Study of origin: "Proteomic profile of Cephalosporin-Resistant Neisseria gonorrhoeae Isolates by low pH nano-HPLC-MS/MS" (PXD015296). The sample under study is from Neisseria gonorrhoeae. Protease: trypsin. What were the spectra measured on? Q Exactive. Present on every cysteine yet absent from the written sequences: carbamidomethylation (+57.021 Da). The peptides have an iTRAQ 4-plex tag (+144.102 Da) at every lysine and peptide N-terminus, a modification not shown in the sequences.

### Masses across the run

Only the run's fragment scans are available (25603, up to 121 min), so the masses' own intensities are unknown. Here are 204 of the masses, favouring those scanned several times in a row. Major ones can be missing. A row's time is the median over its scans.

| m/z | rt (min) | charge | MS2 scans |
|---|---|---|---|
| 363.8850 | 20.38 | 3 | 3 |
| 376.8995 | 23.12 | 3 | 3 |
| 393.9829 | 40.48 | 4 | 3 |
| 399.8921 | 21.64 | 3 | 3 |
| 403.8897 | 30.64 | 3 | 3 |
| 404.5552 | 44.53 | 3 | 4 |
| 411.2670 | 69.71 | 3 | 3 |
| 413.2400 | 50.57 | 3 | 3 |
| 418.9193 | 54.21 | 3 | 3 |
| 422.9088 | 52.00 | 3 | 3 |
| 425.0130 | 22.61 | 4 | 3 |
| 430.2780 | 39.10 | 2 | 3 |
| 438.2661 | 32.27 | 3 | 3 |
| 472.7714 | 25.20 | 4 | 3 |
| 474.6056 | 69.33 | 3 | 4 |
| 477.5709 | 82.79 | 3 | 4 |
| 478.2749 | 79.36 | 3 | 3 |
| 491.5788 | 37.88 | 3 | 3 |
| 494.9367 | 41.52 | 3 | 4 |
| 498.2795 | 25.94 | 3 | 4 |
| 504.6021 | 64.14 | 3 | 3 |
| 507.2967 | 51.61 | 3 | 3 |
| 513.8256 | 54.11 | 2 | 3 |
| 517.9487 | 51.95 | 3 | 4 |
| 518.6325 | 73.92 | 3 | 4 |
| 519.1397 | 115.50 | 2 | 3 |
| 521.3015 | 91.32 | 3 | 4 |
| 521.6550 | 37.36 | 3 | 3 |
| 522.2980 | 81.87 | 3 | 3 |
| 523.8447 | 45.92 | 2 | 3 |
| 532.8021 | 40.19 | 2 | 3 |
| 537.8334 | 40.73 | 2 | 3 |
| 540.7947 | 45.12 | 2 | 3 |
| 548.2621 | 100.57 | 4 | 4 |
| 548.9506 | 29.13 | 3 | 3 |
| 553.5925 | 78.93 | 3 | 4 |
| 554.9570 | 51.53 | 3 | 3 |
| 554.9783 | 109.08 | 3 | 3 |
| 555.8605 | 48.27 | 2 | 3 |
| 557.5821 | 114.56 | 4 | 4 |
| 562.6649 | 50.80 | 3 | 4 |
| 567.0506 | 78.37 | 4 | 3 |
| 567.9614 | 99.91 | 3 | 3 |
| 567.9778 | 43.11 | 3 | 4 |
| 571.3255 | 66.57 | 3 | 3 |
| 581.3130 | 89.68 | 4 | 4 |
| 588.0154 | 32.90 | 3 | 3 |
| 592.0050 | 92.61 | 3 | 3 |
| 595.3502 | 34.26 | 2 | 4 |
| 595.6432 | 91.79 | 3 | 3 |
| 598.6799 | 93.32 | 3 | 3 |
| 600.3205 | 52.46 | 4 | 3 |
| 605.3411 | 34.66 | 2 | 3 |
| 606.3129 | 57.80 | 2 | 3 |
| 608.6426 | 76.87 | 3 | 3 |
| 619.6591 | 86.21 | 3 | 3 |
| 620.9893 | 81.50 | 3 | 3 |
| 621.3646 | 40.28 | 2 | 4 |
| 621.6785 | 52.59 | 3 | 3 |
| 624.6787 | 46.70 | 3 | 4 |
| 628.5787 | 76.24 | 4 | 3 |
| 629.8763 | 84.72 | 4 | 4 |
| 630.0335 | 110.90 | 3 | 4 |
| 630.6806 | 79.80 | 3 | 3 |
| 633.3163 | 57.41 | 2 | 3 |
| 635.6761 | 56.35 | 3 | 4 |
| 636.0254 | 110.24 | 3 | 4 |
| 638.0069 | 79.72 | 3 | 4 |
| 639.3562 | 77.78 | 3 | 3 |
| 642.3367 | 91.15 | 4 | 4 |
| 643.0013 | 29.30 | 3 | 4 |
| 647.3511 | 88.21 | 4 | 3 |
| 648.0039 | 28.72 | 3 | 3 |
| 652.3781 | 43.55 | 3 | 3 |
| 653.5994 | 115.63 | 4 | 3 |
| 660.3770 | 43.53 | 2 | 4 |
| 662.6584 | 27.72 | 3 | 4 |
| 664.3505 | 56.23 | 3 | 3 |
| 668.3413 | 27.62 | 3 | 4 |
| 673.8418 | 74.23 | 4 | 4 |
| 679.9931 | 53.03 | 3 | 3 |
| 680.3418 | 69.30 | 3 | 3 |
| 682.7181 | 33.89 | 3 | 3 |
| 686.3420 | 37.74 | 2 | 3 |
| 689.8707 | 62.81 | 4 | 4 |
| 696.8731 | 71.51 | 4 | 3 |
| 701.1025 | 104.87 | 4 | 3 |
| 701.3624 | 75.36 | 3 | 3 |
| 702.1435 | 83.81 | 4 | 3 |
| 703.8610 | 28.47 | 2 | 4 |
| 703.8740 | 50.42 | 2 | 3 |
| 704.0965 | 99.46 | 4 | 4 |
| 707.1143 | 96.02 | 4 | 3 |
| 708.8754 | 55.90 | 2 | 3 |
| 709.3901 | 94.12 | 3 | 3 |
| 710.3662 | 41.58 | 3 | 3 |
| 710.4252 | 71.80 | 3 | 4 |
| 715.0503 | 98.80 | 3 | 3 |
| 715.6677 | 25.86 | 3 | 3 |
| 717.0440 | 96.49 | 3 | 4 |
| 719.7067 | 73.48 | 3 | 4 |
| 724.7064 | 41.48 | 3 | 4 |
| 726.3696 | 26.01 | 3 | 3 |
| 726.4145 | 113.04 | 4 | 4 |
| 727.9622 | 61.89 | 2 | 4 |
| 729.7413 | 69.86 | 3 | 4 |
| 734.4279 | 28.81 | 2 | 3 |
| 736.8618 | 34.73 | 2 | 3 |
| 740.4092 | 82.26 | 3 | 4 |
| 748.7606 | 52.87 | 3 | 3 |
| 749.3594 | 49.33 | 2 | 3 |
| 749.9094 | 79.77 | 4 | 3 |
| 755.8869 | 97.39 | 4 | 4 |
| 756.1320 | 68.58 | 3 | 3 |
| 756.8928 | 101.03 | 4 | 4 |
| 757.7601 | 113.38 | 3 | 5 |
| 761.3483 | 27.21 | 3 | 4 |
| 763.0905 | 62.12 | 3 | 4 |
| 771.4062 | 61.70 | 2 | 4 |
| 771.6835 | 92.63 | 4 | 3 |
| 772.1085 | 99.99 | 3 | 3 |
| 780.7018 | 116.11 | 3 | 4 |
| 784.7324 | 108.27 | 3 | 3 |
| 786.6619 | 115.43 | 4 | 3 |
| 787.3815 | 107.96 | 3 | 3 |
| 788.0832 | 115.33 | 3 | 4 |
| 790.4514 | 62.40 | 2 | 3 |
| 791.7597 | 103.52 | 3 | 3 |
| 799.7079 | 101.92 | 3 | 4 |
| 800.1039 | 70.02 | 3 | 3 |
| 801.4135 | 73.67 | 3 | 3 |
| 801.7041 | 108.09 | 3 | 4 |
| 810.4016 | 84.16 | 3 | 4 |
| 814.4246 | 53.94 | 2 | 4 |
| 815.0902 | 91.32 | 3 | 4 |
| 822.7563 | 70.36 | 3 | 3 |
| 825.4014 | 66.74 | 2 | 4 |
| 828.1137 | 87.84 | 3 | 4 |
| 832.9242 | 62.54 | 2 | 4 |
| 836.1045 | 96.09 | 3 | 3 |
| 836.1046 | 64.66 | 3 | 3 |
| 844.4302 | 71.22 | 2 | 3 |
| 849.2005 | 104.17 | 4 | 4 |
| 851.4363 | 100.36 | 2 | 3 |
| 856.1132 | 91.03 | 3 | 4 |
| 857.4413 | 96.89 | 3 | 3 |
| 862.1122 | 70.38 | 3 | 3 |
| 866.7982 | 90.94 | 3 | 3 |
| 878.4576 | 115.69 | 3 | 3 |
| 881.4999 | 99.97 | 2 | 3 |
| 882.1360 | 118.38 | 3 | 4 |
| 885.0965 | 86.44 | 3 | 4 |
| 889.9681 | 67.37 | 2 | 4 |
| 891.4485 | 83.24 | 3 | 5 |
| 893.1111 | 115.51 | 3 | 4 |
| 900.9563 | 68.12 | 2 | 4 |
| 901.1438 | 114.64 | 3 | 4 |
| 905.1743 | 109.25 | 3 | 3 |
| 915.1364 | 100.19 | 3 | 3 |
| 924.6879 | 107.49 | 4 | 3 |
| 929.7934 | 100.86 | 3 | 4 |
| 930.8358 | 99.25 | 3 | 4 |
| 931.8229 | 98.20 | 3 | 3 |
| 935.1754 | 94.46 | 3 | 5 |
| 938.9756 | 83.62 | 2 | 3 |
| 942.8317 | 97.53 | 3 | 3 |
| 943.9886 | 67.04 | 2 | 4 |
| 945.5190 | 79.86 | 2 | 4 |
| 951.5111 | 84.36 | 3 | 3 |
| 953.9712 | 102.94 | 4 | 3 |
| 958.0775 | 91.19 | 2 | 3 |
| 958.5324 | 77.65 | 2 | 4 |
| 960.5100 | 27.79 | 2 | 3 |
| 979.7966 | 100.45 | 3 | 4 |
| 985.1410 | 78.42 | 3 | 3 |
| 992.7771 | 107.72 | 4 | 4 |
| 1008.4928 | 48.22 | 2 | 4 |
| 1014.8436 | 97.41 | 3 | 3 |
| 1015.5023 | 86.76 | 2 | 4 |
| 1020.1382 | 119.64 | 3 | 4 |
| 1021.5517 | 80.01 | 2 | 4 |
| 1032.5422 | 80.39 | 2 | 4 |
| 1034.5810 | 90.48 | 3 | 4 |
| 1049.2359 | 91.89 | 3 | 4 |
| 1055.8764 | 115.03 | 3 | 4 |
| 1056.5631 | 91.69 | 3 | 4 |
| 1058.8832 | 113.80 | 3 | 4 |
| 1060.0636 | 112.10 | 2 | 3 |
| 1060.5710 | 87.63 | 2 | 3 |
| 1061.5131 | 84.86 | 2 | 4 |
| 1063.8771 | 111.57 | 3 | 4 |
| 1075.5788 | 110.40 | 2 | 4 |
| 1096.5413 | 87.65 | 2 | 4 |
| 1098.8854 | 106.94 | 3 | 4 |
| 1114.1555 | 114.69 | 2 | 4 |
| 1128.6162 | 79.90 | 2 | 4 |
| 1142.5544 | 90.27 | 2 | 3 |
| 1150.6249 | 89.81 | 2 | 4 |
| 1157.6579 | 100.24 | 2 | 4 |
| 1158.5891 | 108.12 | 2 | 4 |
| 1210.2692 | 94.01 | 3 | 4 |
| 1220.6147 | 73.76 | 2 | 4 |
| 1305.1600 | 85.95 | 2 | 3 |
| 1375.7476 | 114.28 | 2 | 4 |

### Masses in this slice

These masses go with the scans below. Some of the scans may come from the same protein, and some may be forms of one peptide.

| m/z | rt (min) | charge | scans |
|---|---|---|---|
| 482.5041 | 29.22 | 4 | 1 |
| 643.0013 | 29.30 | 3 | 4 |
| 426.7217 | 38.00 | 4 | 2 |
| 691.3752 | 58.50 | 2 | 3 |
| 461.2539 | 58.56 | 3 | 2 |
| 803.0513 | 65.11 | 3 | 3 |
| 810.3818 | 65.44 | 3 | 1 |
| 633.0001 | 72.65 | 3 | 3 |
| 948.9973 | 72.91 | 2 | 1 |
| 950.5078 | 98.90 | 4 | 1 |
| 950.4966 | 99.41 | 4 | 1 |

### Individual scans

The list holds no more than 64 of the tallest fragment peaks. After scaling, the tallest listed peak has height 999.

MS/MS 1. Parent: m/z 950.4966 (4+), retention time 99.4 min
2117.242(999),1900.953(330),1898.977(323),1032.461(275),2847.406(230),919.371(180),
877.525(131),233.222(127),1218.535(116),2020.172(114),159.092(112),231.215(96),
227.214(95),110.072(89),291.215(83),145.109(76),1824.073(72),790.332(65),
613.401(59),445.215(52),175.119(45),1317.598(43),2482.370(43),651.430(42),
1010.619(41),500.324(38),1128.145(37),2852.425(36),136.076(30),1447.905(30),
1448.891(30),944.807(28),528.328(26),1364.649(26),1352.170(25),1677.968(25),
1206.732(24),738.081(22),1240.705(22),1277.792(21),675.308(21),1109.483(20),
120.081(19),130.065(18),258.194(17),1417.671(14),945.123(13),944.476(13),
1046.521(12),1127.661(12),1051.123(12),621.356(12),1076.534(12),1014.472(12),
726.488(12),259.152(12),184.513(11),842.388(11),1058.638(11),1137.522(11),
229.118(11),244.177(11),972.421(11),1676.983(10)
Ion assignments:
y18: 2117.242
b8: 1032.461
b7: 919.371
y7: 877.525
b9: 1218.535
y17: 2020.172
imm W: 159.092
imm H: 110.072
tag ion: 145.109
y15: 1824.073
b6: 790.332
b3: 445.215
y1: 175.119
b10: 1317.598
y21: 2482.370
y5: 651.430
y12: 1447.905
y9: 1206.732
y10: 1277.792
b5: 675.308
imm F: 120.081
y19^2: 1127.661
b1: 259.152
internal VE: 229.118
y14: 1676.983
Leading candidate: NADTEDELWVVEHPPVFTQGLAGKPEHLLIR
Match probability: 90%

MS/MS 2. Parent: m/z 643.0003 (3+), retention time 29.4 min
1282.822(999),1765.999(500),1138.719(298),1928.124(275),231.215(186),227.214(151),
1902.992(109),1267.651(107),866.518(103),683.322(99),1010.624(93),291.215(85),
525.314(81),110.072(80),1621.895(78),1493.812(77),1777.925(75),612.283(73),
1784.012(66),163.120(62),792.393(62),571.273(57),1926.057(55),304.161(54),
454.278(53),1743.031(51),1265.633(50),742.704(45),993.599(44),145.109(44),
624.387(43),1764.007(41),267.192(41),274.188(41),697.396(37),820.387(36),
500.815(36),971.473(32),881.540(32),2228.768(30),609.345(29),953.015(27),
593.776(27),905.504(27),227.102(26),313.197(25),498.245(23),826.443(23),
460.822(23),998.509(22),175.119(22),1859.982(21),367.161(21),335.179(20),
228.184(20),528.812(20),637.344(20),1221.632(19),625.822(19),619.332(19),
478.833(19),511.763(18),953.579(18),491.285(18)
Ion assignments:
b5: 683.322
y1: 291.215
y3: 525.314
imm H: 110.072
b4: 612.283
a6: 792.393
y2: 454.278
tag ion: 145.109
y4: 624.387
y1-NH3: 274.188
b6: 820.387
b10-H2O^2: 593.776
b3: 498.245
Leading candidate: DTHNAHPEGTVVAYK
Match probability: 90%

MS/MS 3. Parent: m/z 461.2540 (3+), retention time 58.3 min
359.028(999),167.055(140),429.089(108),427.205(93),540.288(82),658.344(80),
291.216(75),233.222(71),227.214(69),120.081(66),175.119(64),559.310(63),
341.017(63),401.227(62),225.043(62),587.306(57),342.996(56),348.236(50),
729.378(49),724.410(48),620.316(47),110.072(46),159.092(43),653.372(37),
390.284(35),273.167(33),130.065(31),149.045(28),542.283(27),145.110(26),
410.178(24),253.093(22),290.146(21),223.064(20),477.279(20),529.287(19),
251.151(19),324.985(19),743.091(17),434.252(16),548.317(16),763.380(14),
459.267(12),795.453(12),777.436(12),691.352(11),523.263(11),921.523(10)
Ion assignments:
y3: 427.205
y4: 540.288
b4: 658.344
y1: 175.119
a3: 559.310
b2: 401.227
b3: 587.306
b5: 729.378
y6: 724.410
imm H: 110.072
imm W: 159.092
y5: 653.372
b1: 273.167
tag ion: 145.110
y3-NH3: 410.178
y2: 290.146
y7: 795.453
y7-H2O: 777.436
y4-NH3: 523.263
Leading candidate: QQWAALLHDR
Match probability: 99%

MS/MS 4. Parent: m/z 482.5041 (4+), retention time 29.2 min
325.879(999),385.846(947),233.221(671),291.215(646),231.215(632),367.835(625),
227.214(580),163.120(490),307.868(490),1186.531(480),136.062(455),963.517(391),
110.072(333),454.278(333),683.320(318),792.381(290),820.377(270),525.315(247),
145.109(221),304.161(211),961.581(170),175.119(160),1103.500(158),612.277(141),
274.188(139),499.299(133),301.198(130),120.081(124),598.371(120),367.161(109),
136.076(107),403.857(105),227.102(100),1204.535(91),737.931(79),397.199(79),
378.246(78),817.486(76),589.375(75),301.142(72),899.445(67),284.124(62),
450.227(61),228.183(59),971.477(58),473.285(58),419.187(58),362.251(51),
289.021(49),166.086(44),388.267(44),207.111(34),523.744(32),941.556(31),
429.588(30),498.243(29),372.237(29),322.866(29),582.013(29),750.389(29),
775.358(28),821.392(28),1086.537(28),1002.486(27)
Same neutral mass as scan 2, in a different charge state and at about the same time. Recurring here: scan 2's b3, b4, b5, b6, y1, y2 and y3.
Ion assignments:
y1: 291.215
b10-H2O: 1186.531
imm H: 110.072
y2: 454.278
b5: 683.320
b6: 820.377
y3: 525.315
tag ion: 145.109
b9: 1103.500
b4: 612.277
y1-NH3: 274.188
imm Y: 136.076
b10: 1204.535
internal PEG: 284.124
b8^2: 523.744
b3: 498.243
Leading candidate: DTHNAHPEGTVVAYK
Match probability: 99%

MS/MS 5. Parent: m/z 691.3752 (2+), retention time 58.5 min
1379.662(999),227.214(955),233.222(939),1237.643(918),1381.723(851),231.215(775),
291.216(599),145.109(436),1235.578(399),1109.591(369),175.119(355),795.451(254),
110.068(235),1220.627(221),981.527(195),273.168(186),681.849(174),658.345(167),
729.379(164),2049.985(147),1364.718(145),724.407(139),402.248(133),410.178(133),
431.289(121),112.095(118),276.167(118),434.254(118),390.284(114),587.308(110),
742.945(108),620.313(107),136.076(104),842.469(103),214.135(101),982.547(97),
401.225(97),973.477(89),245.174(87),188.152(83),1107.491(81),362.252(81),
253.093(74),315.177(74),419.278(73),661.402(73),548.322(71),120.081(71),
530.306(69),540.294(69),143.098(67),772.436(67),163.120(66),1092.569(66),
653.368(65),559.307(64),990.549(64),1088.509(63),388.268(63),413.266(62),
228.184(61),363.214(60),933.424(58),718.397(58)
The same neutral mass as scan 3, in a different charge state and at about the same time. The peaks in common include scan 3's b3, b4, b5, y1, y4, y5, y6 and y7.
Ion assignments:
tag ion: 145.109
y9: 1109.591
y1: 175.119
y7: 795.451
y8: 981.527
b1: 273.168
b4: 658.345
b5: 729.379
y6: 724.407
y3-NH3: 410.178
b3: 587.308
b6: 842.469
b2: 401.225
a1: 245.174
y4: 540.294
y9-NH3: 1092.569
y5: 653.368
a3: 559.307
Leading candidate: QQWAALLHDR
Match probability: 99%

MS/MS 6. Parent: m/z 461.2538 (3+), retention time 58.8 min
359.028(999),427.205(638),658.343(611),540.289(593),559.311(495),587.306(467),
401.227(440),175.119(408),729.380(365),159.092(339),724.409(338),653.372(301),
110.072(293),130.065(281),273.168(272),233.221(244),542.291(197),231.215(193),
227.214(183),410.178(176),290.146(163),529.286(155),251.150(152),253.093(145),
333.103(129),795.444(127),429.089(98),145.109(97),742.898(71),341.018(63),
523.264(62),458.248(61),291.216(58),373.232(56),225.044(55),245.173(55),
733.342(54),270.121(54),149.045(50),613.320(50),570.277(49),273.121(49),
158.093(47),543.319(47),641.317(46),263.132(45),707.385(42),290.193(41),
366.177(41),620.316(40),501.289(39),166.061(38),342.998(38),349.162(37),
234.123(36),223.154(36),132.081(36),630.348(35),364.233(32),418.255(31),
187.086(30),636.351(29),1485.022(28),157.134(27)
Same precursor as scan 3. Recurring here: scan 3's b5, y1, y2, y3, y4, y5, y6 and y7.
Ion assignments:
y3: 427.205
b4: 658.343
y4: 540.289
a3: 559.311
b3: 587.306
b2: 401.227
y1: 175.119
b5: 729.380
imm W: 159.092
y6: 724.409
y5: 653.372
imm H: 110.072
b1: 273.168
y3-NH3: 410.178
y2: 290.146
internal LH: 251.150
internal HD: 253.093
y7: 795.444
tag ion: 145.109
y4-NH3: 523.264
a2: 373.232
a1: 245.173
b3-NH3: 570.277
y2-NH3: 273.121
y1-NH3: 158.093
b4-NH3: 641.317
y6-NH3: 707.385
internal LHD: 366.177
internal LH-CO: 223.154
a4: 630.348
internal LLH: 364.233
y5-NH3: 636.351
Leading candidate: QQWAALLHDR
Match probability: 99%

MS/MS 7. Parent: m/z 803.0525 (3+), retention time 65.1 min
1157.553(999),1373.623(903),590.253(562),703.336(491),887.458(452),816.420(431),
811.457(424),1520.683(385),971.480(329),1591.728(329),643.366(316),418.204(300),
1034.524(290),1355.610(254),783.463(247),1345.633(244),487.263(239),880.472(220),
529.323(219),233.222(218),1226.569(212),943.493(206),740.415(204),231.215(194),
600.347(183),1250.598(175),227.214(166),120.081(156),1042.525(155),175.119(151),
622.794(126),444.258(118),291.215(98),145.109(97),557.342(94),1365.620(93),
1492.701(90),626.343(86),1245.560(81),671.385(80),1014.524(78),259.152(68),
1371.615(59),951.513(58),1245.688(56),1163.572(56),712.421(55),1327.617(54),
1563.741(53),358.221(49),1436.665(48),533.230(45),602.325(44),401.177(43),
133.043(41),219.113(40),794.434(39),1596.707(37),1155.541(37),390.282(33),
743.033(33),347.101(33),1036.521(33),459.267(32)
Ion assignments:
b9: 1157.553
b11: 1373.623
y5: 590.253
y6: 703.336
y8: 887.458
y7: 816.420
b6: 811.457
b12: 1520.683
b7: 971.480
b13: 1591.728
b4: 643.366
y3: 418.204
y9: 1034.524
b11-H2O: 1355.610
a6: 783.463
a11: 1345.633
b3: 529.323
b10-H2O: 1226.569
a7: 943.493
b5: 740.415
y11: 1250.598
imm F: 120.081
b8: 1042.525
y1: 175.119
b10^2: 622.794
tag ion: 145.109
y12: 1365.620
a12: 1492.701
b4-NH3: 626.343
a8: 1014.524
y10: 1163.572
a5: 712.421
a13: 1563.741
y13: 1436.665
y4: 533.230
y3-NH3: 401.177
imm C(cam): 133.043
internal FA: 219.113
b6-NH3: 794.434
y14: 1596.707
internal CAD: 347.101
Leading candidate: LRDNPACADSEFALIGDNER
Match probability: 99%

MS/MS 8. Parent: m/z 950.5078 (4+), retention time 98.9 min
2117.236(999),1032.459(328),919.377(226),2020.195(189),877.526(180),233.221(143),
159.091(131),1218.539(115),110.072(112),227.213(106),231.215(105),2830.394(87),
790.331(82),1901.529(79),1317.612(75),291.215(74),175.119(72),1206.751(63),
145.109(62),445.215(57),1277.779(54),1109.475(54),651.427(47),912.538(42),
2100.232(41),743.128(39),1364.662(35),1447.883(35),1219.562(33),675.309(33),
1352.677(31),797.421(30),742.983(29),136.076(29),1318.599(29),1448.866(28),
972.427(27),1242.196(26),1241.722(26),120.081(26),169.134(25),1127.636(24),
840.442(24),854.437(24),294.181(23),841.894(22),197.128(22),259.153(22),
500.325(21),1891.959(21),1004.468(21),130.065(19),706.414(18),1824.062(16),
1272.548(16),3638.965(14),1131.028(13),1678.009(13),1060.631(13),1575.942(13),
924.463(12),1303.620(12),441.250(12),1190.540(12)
The same precursor as scan 1. Shared peaks include scan 1's y7, y9, y10, y12, y15, y17, y18 and y19^2.
Ion assignments:
y18: 2117.236
b8: 1032.459
b7: 919.377
y17: 2020.195
y7: 877.526
imm W: 159.091
b9: 1218.539
imm H: 110.072
b6: 790.331
b10: 1317.612
y1: 175.119
y9: 1206.751
tag ion: 145.109
b3: 445.215
y10: 1277.779
y5: 651.427
y15^2: 912.538
y18-NH3: 2100.232
y12: 1447.883
b5: 675.309
y21^2: 1241.722
imm F: 120.081
internal PV-CO: 169.134
y19^2: 1127.636
internal PPV: 294.181
b13^2: 841.894
internal PV: 197.128
b1: 259.153
a8: 1004.468
y18^3: 706.414
y15: 1824.062
y13: 1575.942
internal PPVF: 441.250
a9: 1190.540
Leading candidate: NADTEDELWVVEHPPVFTQGLAGKPEHLLIR
Match probability: 99%

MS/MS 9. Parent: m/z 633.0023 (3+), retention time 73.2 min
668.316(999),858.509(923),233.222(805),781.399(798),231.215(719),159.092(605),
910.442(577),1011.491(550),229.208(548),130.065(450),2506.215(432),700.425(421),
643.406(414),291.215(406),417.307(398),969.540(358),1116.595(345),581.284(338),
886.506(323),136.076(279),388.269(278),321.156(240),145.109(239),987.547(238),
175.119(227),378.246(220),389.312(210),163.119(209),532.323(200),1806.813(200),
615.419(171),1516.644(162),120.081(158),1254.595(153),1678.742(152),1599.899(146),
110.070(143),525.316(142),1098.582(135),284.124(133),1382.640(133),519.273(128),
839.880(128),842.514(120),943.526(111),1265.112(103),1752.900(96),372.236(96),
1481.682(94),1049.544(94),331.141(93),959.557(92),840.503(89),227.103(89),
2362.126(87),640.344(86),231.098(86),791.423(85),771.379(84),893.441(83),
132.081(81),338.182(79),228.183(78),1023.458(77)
Ion assignments:
y5: 668.316
a5: 858.509
y6: 781.399
imm W: 159.092
y7: 910.442
y8: 1011.491
b4: 700.425
b3: 643.406
b1: 417.307
b6-H2O: 969.540
b7: 1116.595
y4: 581.284
b5: 886.506
imm Y: 136.076
y2-NH3: 321.156
tag ion: 145.109
b6: 987.547
y1: 175.119
a1: 389.312
y10: 1254.595
b7-H2O: 1098.582
internal PEG: 284.124
internal SGW: 331.141
a6: 959.557
internal PE: 227.103
internal TE: 231.098
y2: 338.182
Leading candidate: KPEGWTELSGWYR
Match probability: 99%

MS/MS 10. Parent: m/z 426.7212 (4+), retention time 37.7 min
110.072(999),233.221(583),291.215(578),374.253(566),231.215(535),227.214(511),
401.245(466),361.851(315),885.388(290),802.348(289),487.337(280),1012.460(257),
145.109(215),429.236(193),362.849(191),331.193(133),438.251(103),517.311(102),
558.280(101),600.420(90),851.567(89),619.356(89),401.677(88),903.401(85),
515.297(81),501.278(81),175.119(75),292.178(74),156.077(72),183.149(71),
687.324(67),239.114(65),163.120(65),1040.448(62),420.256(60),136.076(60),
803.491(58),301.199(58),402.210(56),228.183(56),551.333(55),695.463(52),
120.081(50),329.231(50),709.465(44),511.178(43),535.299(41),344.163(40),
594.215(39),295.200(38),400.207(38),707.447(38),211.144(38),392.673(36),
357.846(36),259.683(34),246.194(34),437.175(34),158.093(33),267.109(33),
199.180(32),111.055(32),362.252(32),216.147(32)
Ion assignments:
imm H: 110.072
y1: 291.215
y2-CH4SO: 374.253
y5^2: 401.245
b6-H2O: 885.388
b5: 802.348
y3-CH4SO: 487.337
a7: 1012.460
tag ion: 145.109
b2: 429.236
y2: 438.251
b3: 558.280
y4-CH4SO: 600.420
b5^2: 401.677
b6: 903.401
b1: 292.178
b4: 687.324
b7: 1040.448
y3: 551.333
imm F: 120.081
internal HEED: 511.178
b4^2: 344.163
b5-H2O^2: 392.673
Leading candidate: FHEEDTHIIM[Oxidation]K
Match probability: 99%

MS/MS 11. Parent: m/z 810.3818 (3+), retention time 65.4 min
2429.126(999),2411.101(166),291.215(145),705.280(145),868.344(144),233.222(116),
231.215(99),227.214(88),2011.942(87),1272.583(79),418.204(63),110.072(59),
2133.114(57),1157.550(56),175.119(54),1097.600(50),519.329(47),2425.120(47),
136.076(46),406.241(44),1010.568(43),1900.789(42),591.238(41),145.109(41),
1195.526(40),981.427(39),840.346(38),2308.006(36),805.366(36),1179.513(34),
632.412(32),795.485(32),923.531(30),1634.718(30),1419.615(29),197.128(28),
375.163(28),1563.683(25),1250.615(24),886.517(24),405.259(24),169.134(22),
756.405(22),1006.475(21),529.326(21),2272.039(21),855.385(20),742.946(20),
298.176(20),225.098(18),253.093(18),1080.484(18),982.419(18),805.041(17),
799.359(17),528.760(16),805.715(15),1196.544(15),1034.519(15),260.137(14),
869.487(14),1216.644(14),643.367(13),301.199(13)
Ion assignments:
precursor: 2429.126
b17: 2011.942
y11: 1272.583
y3: 418.204
b9: 1157.550
y1: 175.119
y17: 1900.789
tag ion: 145.109
b17^2: 1006.475
b3: 529.326
b14-NH3^2: 855.385
y9: 1034.519
b4: 643.367
Leading candidate: LRDNPACADSEFALIGDNER with a sodium ion in place of a proton (+21.982 Da); the site is not settled
Match probability: 40%

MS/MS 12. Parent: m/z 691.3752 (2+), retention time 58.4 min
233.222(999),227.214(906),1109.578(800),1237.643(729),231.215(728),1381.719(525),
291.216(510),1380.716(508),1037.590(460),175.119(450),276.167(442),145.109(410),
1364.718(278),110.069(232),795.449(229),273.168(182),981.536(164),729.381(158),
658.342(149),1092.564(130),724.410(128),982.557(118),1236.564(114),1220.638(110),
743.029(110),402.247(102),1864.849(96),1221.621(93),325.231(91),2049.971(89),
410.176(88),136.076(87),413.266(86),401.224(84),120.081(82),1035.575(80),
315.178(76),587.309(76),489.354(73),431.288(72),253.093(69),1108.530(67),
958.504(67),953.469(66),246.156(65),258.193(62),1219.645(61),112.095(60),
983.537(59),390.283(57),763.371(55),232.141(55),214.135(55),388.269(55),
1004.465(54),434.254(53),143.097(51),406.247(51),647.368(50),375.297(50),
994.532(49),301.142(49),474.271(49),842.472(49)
Same precursor as scan 5 and at about the same time. Shared peaks include that scan's b4, b5, b6, y1, y6, y7, y8 and y9.
Ion assignments:
y9: 1109.578
y1: 175.119
tag ion: 145.109
imm H: 110.069
y7: 795.449
b1: 273.168
y8: 981.536
b5: 729.381
b4: 658.342
y9-NH3: 1092.564
y6: 724.410
y3-NH3: 410.176
b2: 401.224
b3: 587.309
b6: 842.472
Leading candidate: QQWAALLHDR
Match probability: 99%

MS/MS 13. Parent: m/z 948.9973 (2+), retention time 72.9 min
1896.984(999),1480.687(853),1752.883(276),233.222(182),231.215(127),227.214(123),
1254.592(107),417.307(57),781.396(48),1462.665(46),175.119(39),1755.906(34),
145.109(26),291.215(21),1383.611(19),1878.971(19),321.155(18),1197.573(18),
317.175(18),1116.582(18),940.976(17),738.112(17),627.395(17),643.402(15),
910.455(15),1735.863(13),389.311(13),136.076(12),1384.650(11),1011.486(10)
The same neutral mass as scan 9, in a different charge state and at about the same time. Recurring here: that scan's b1, b3, b7, y1, y6, y7, y8 and y10.
Ion assignments:
precursor: 1896.984
y12: 1480.687
y10: 1254.592
b1: 417.307
y6: 781.396
y12-H2O: 1462.665
y1: 175.119
tag ion: 145.109
y11: 1383.611
y2-NH3: 321.155
y9: 1197.573
b7: 1116.582
b3: 643.402
y7: 910.455
a1: 389.311
imm Y: 136.076
y8: 1011.486
Leading candidate: KPEGWTELSGWYR
Match probability: 99%

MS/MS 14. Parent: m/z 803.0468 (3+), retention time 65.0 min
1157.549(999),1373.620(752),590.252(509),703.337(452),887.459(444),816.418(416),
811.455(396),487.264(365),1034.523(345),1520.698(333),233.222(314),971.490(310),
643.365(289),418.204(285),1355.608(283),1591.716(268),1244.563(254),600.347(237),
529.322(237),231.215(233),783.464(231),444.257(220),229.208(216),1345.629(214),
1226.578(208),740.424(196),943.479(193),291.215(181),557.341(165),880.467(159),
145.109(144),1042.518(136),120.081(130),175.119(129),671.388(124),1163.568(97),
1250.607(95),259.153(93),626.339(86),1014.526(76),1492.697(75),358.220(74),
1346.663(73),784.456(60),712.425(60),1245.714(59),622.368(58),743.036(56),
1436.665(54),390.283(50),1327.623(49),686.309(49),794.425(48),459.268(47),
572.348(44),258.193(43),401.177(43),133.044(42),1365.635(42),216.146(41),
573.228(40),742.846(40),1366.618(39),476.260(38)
The same precursor as scan 7 and at about the same time. Shared peaks include that scan's y6, y7, y8, y9, y10, y11, y12 and y13.
Ion assignments:
b9: 1157.549
b11: 1373.620
y5: 590.252
y6: 703.337
y8: 887.459
y7: 816.418
b6: 811.455
y9: 1034.523
b12: 1520.698
b7: 971.490
b4: 643.365
y3: 418.204
b11-H2O: 1355.608
b13: 1591.716
b3: 529.322
a6: 783.464
a11: 1345.629
b10-H2O: 1226.578
b5: 740.424
tag ion: 145.109
b8: 1042.518
imm F: 120.081
y1: 175.119
y10: 1163.568
y11: 1250.607
b4-NH3: 626.339
a8: 1014.526
a12: 1492.697
a5: 712.425
y13: 1436.665
y6-NH3: 686.309
b6-NH3: 794.425
b1: 258.193
y3-NH3: 401.177
imm C(cam): 133.044
y12: 1365.635
y5-NH3: 573.228
Leading candidate: LRDNPACADSEFALIGDNER
Match probability: 90%

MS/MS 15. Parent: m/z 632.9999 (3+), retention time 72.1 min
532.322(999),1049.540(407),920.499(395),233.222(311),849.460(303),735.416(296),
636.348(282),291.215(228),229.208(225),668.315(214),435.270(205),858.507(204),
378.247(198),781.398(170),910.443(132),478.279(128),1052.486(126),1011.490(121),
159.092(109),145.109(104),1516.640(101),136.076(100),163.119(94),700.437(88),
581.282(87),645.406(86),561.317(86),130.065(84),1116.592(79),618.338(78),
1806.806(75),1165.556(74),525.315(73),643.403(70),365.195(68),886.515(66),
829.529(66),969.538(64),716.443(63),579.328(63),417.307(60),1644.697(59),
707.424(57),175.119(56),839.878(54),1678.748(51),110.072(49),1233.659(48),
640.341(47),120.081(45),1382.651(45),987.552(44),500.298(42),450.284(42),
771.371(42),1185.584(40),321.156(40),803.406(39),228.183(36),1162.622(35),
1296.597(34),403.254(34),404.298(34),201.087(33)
The same neutral mass as scan 13, in a different charge state. Shared peaks include scan 13's b1, b3, b7, y1, y6, y7 and y8.
Ion assignments:
y5: 668.315
y6: 781.398
y7: 910.443
y8: 1011.490
imm W: 159.092
tag ion: 145.109
imm Y: 136.076
y4: 581.282
b7: 1116.592
b3: 643.403
b6-H2O: 969.538
b1: 417.307
y1: 175.119
b6: 987.552
y2-NH3: 321.156
Leading candidate: KPEGWTELSGWYR
Match probability: 99%

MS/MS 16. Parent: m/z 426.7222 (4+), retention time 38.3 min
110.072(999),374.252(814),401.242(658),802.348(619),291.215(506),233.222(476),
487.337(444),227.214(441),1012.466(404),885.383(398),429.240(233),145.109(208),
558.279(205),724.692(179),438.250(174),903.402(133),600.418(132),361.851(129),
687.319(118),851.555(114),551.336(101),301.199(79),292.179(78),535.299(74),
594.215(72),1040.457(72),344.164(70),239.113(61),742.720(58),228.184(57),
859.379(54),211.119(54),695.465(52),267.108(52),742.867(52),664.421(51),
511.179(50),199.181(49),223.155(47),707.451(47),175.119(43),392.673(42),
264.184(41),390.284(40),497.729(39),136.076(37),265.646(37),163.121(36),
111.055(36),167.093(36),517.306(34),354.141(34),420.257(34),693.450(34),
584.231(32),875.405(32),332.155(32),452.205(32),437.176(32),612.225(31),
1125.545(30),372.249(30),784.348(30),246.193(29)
The same precursor as scan 10. Recurring here: scan 10's b4^2, b5, b6, b7, y1, y2, y3 and y5^2.
Ion assignments:
imm H: 110.072
y2-CH4SO: 374.252
y5^2: 401.242
b5: 802.348
y1: 291.215
y3-CH4SO: 487.337
a7: 1012.466
b6-H2O: 885.383
b2: 429.240
tag ion: 145.109
b3: 558.279
y2: 438.250
b6: 903.402
y4-CH4SO: 600.418
b4: 687.319
y3: 551.336
b1: 292.179
b7: 1040.457
b4^2: 344.164
internal TH: 239.113
y2-NH3^2: 211.119
internal HE: 267.108
y4: 664.421
internal HEED: 511.179
b5-H2O^2: 392.673
a1: 264.184
internal DTH: 354.141
a6: 875.405
b6^2: 452.205
b5-H2O: 784.348
Leading candidate: FHEEDTHIIM[Oxidation]K
Match probability: 99%

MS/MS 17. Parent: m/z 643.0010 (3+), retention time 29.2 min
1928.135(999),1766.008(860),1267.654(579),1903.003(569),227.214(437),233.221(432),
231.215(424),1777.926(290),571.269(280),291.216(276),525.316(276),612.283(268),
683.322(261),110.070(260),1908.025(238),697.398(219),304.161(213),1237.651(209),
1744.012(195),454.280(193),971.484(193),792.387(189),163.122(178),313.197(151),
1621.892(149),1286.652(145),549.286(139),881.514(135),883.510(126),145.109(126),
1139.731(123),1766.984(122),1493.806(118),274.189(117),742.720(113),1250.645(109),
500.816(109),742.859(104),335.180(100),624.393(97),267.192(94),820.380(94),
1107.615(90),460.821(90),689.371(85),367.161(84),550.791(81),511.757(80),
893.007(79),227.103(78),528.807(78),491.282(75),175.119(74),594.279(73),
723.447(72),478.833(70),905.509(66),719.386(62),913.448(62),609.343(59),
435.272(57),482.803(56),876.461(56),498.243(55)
Same precursor as scan 2 and at about the same time. The peaks in common include scan 2's b3, b4, b5, b6, y1, y2, y3 and y4.
Ion assignments:
y1: 291.216
y3: 525.316
b4: 612.283
b5: 683.322
imm H: 110.070
y2: 454.280
a6: 792.387
y7: 881.514
tag ion: 145.109
y1-NH3: 274.189
y4: 624.393
b6: 820.380
y9: 1107.615
b4-H2O: 594.279
y5: 723.447
b3: 498.243
Leading candidate: DTHNAHPEGTVVAYK
Match probability: 99%

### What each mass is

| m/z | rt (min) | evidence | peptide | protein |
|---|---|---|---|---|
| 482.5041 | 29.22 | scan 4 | DTHNAHPEGTVVAYK | purL |
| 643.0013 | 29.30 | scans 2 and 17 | DTHNAHPEGTVVAYK | purL |
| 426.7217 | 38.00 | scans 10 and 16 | FHEEDTHIIM[Oxidation]K | purL |
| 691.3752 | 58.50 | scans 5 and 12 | QQWAALLHDR | purL |
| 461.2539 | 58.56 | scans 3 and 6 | QQWAALLHDR | purL |
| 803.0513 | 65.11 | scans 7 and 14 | LRDNPACADSEFALIGDNER | purL |
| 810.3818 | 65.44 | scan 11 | LRDNPACADSEFALIGDNER, carrying a sodium ion in place of a proton (+21.982 Da) at an undetermined site (only a guess) | purL, if the peptide is right |
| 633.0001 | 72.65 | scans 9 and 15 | KPEGWTELSGWYR | purL |
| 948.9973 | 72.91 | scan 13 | KPEGWTELSGWYR | purL |
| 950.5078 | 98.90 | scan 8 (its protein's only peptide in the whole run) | NADTEDELWVVEHPPVFTQGLAGKPEHLLIR | lipB (rests on one peptide) |
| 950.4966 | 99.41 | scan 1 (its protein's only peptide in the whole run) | NADTEDELWVVEHPPVFTQGLAGKPEHLLIR | lipB (rests on one peptide) |

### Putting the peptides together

- Scans 2, 3, 4, 5, 6, 7, 9, 10, 12, 13, 14, 15, 16 and 17: 5 peptides of Phosphoribosylformylglycinamidine synthase (purL, Q5F7J4). These scans cover residues 124-133, 242-256, 282-292, 1016-1035 and 1292-1304 of its 1314 residues. Scan 11 may belong here too.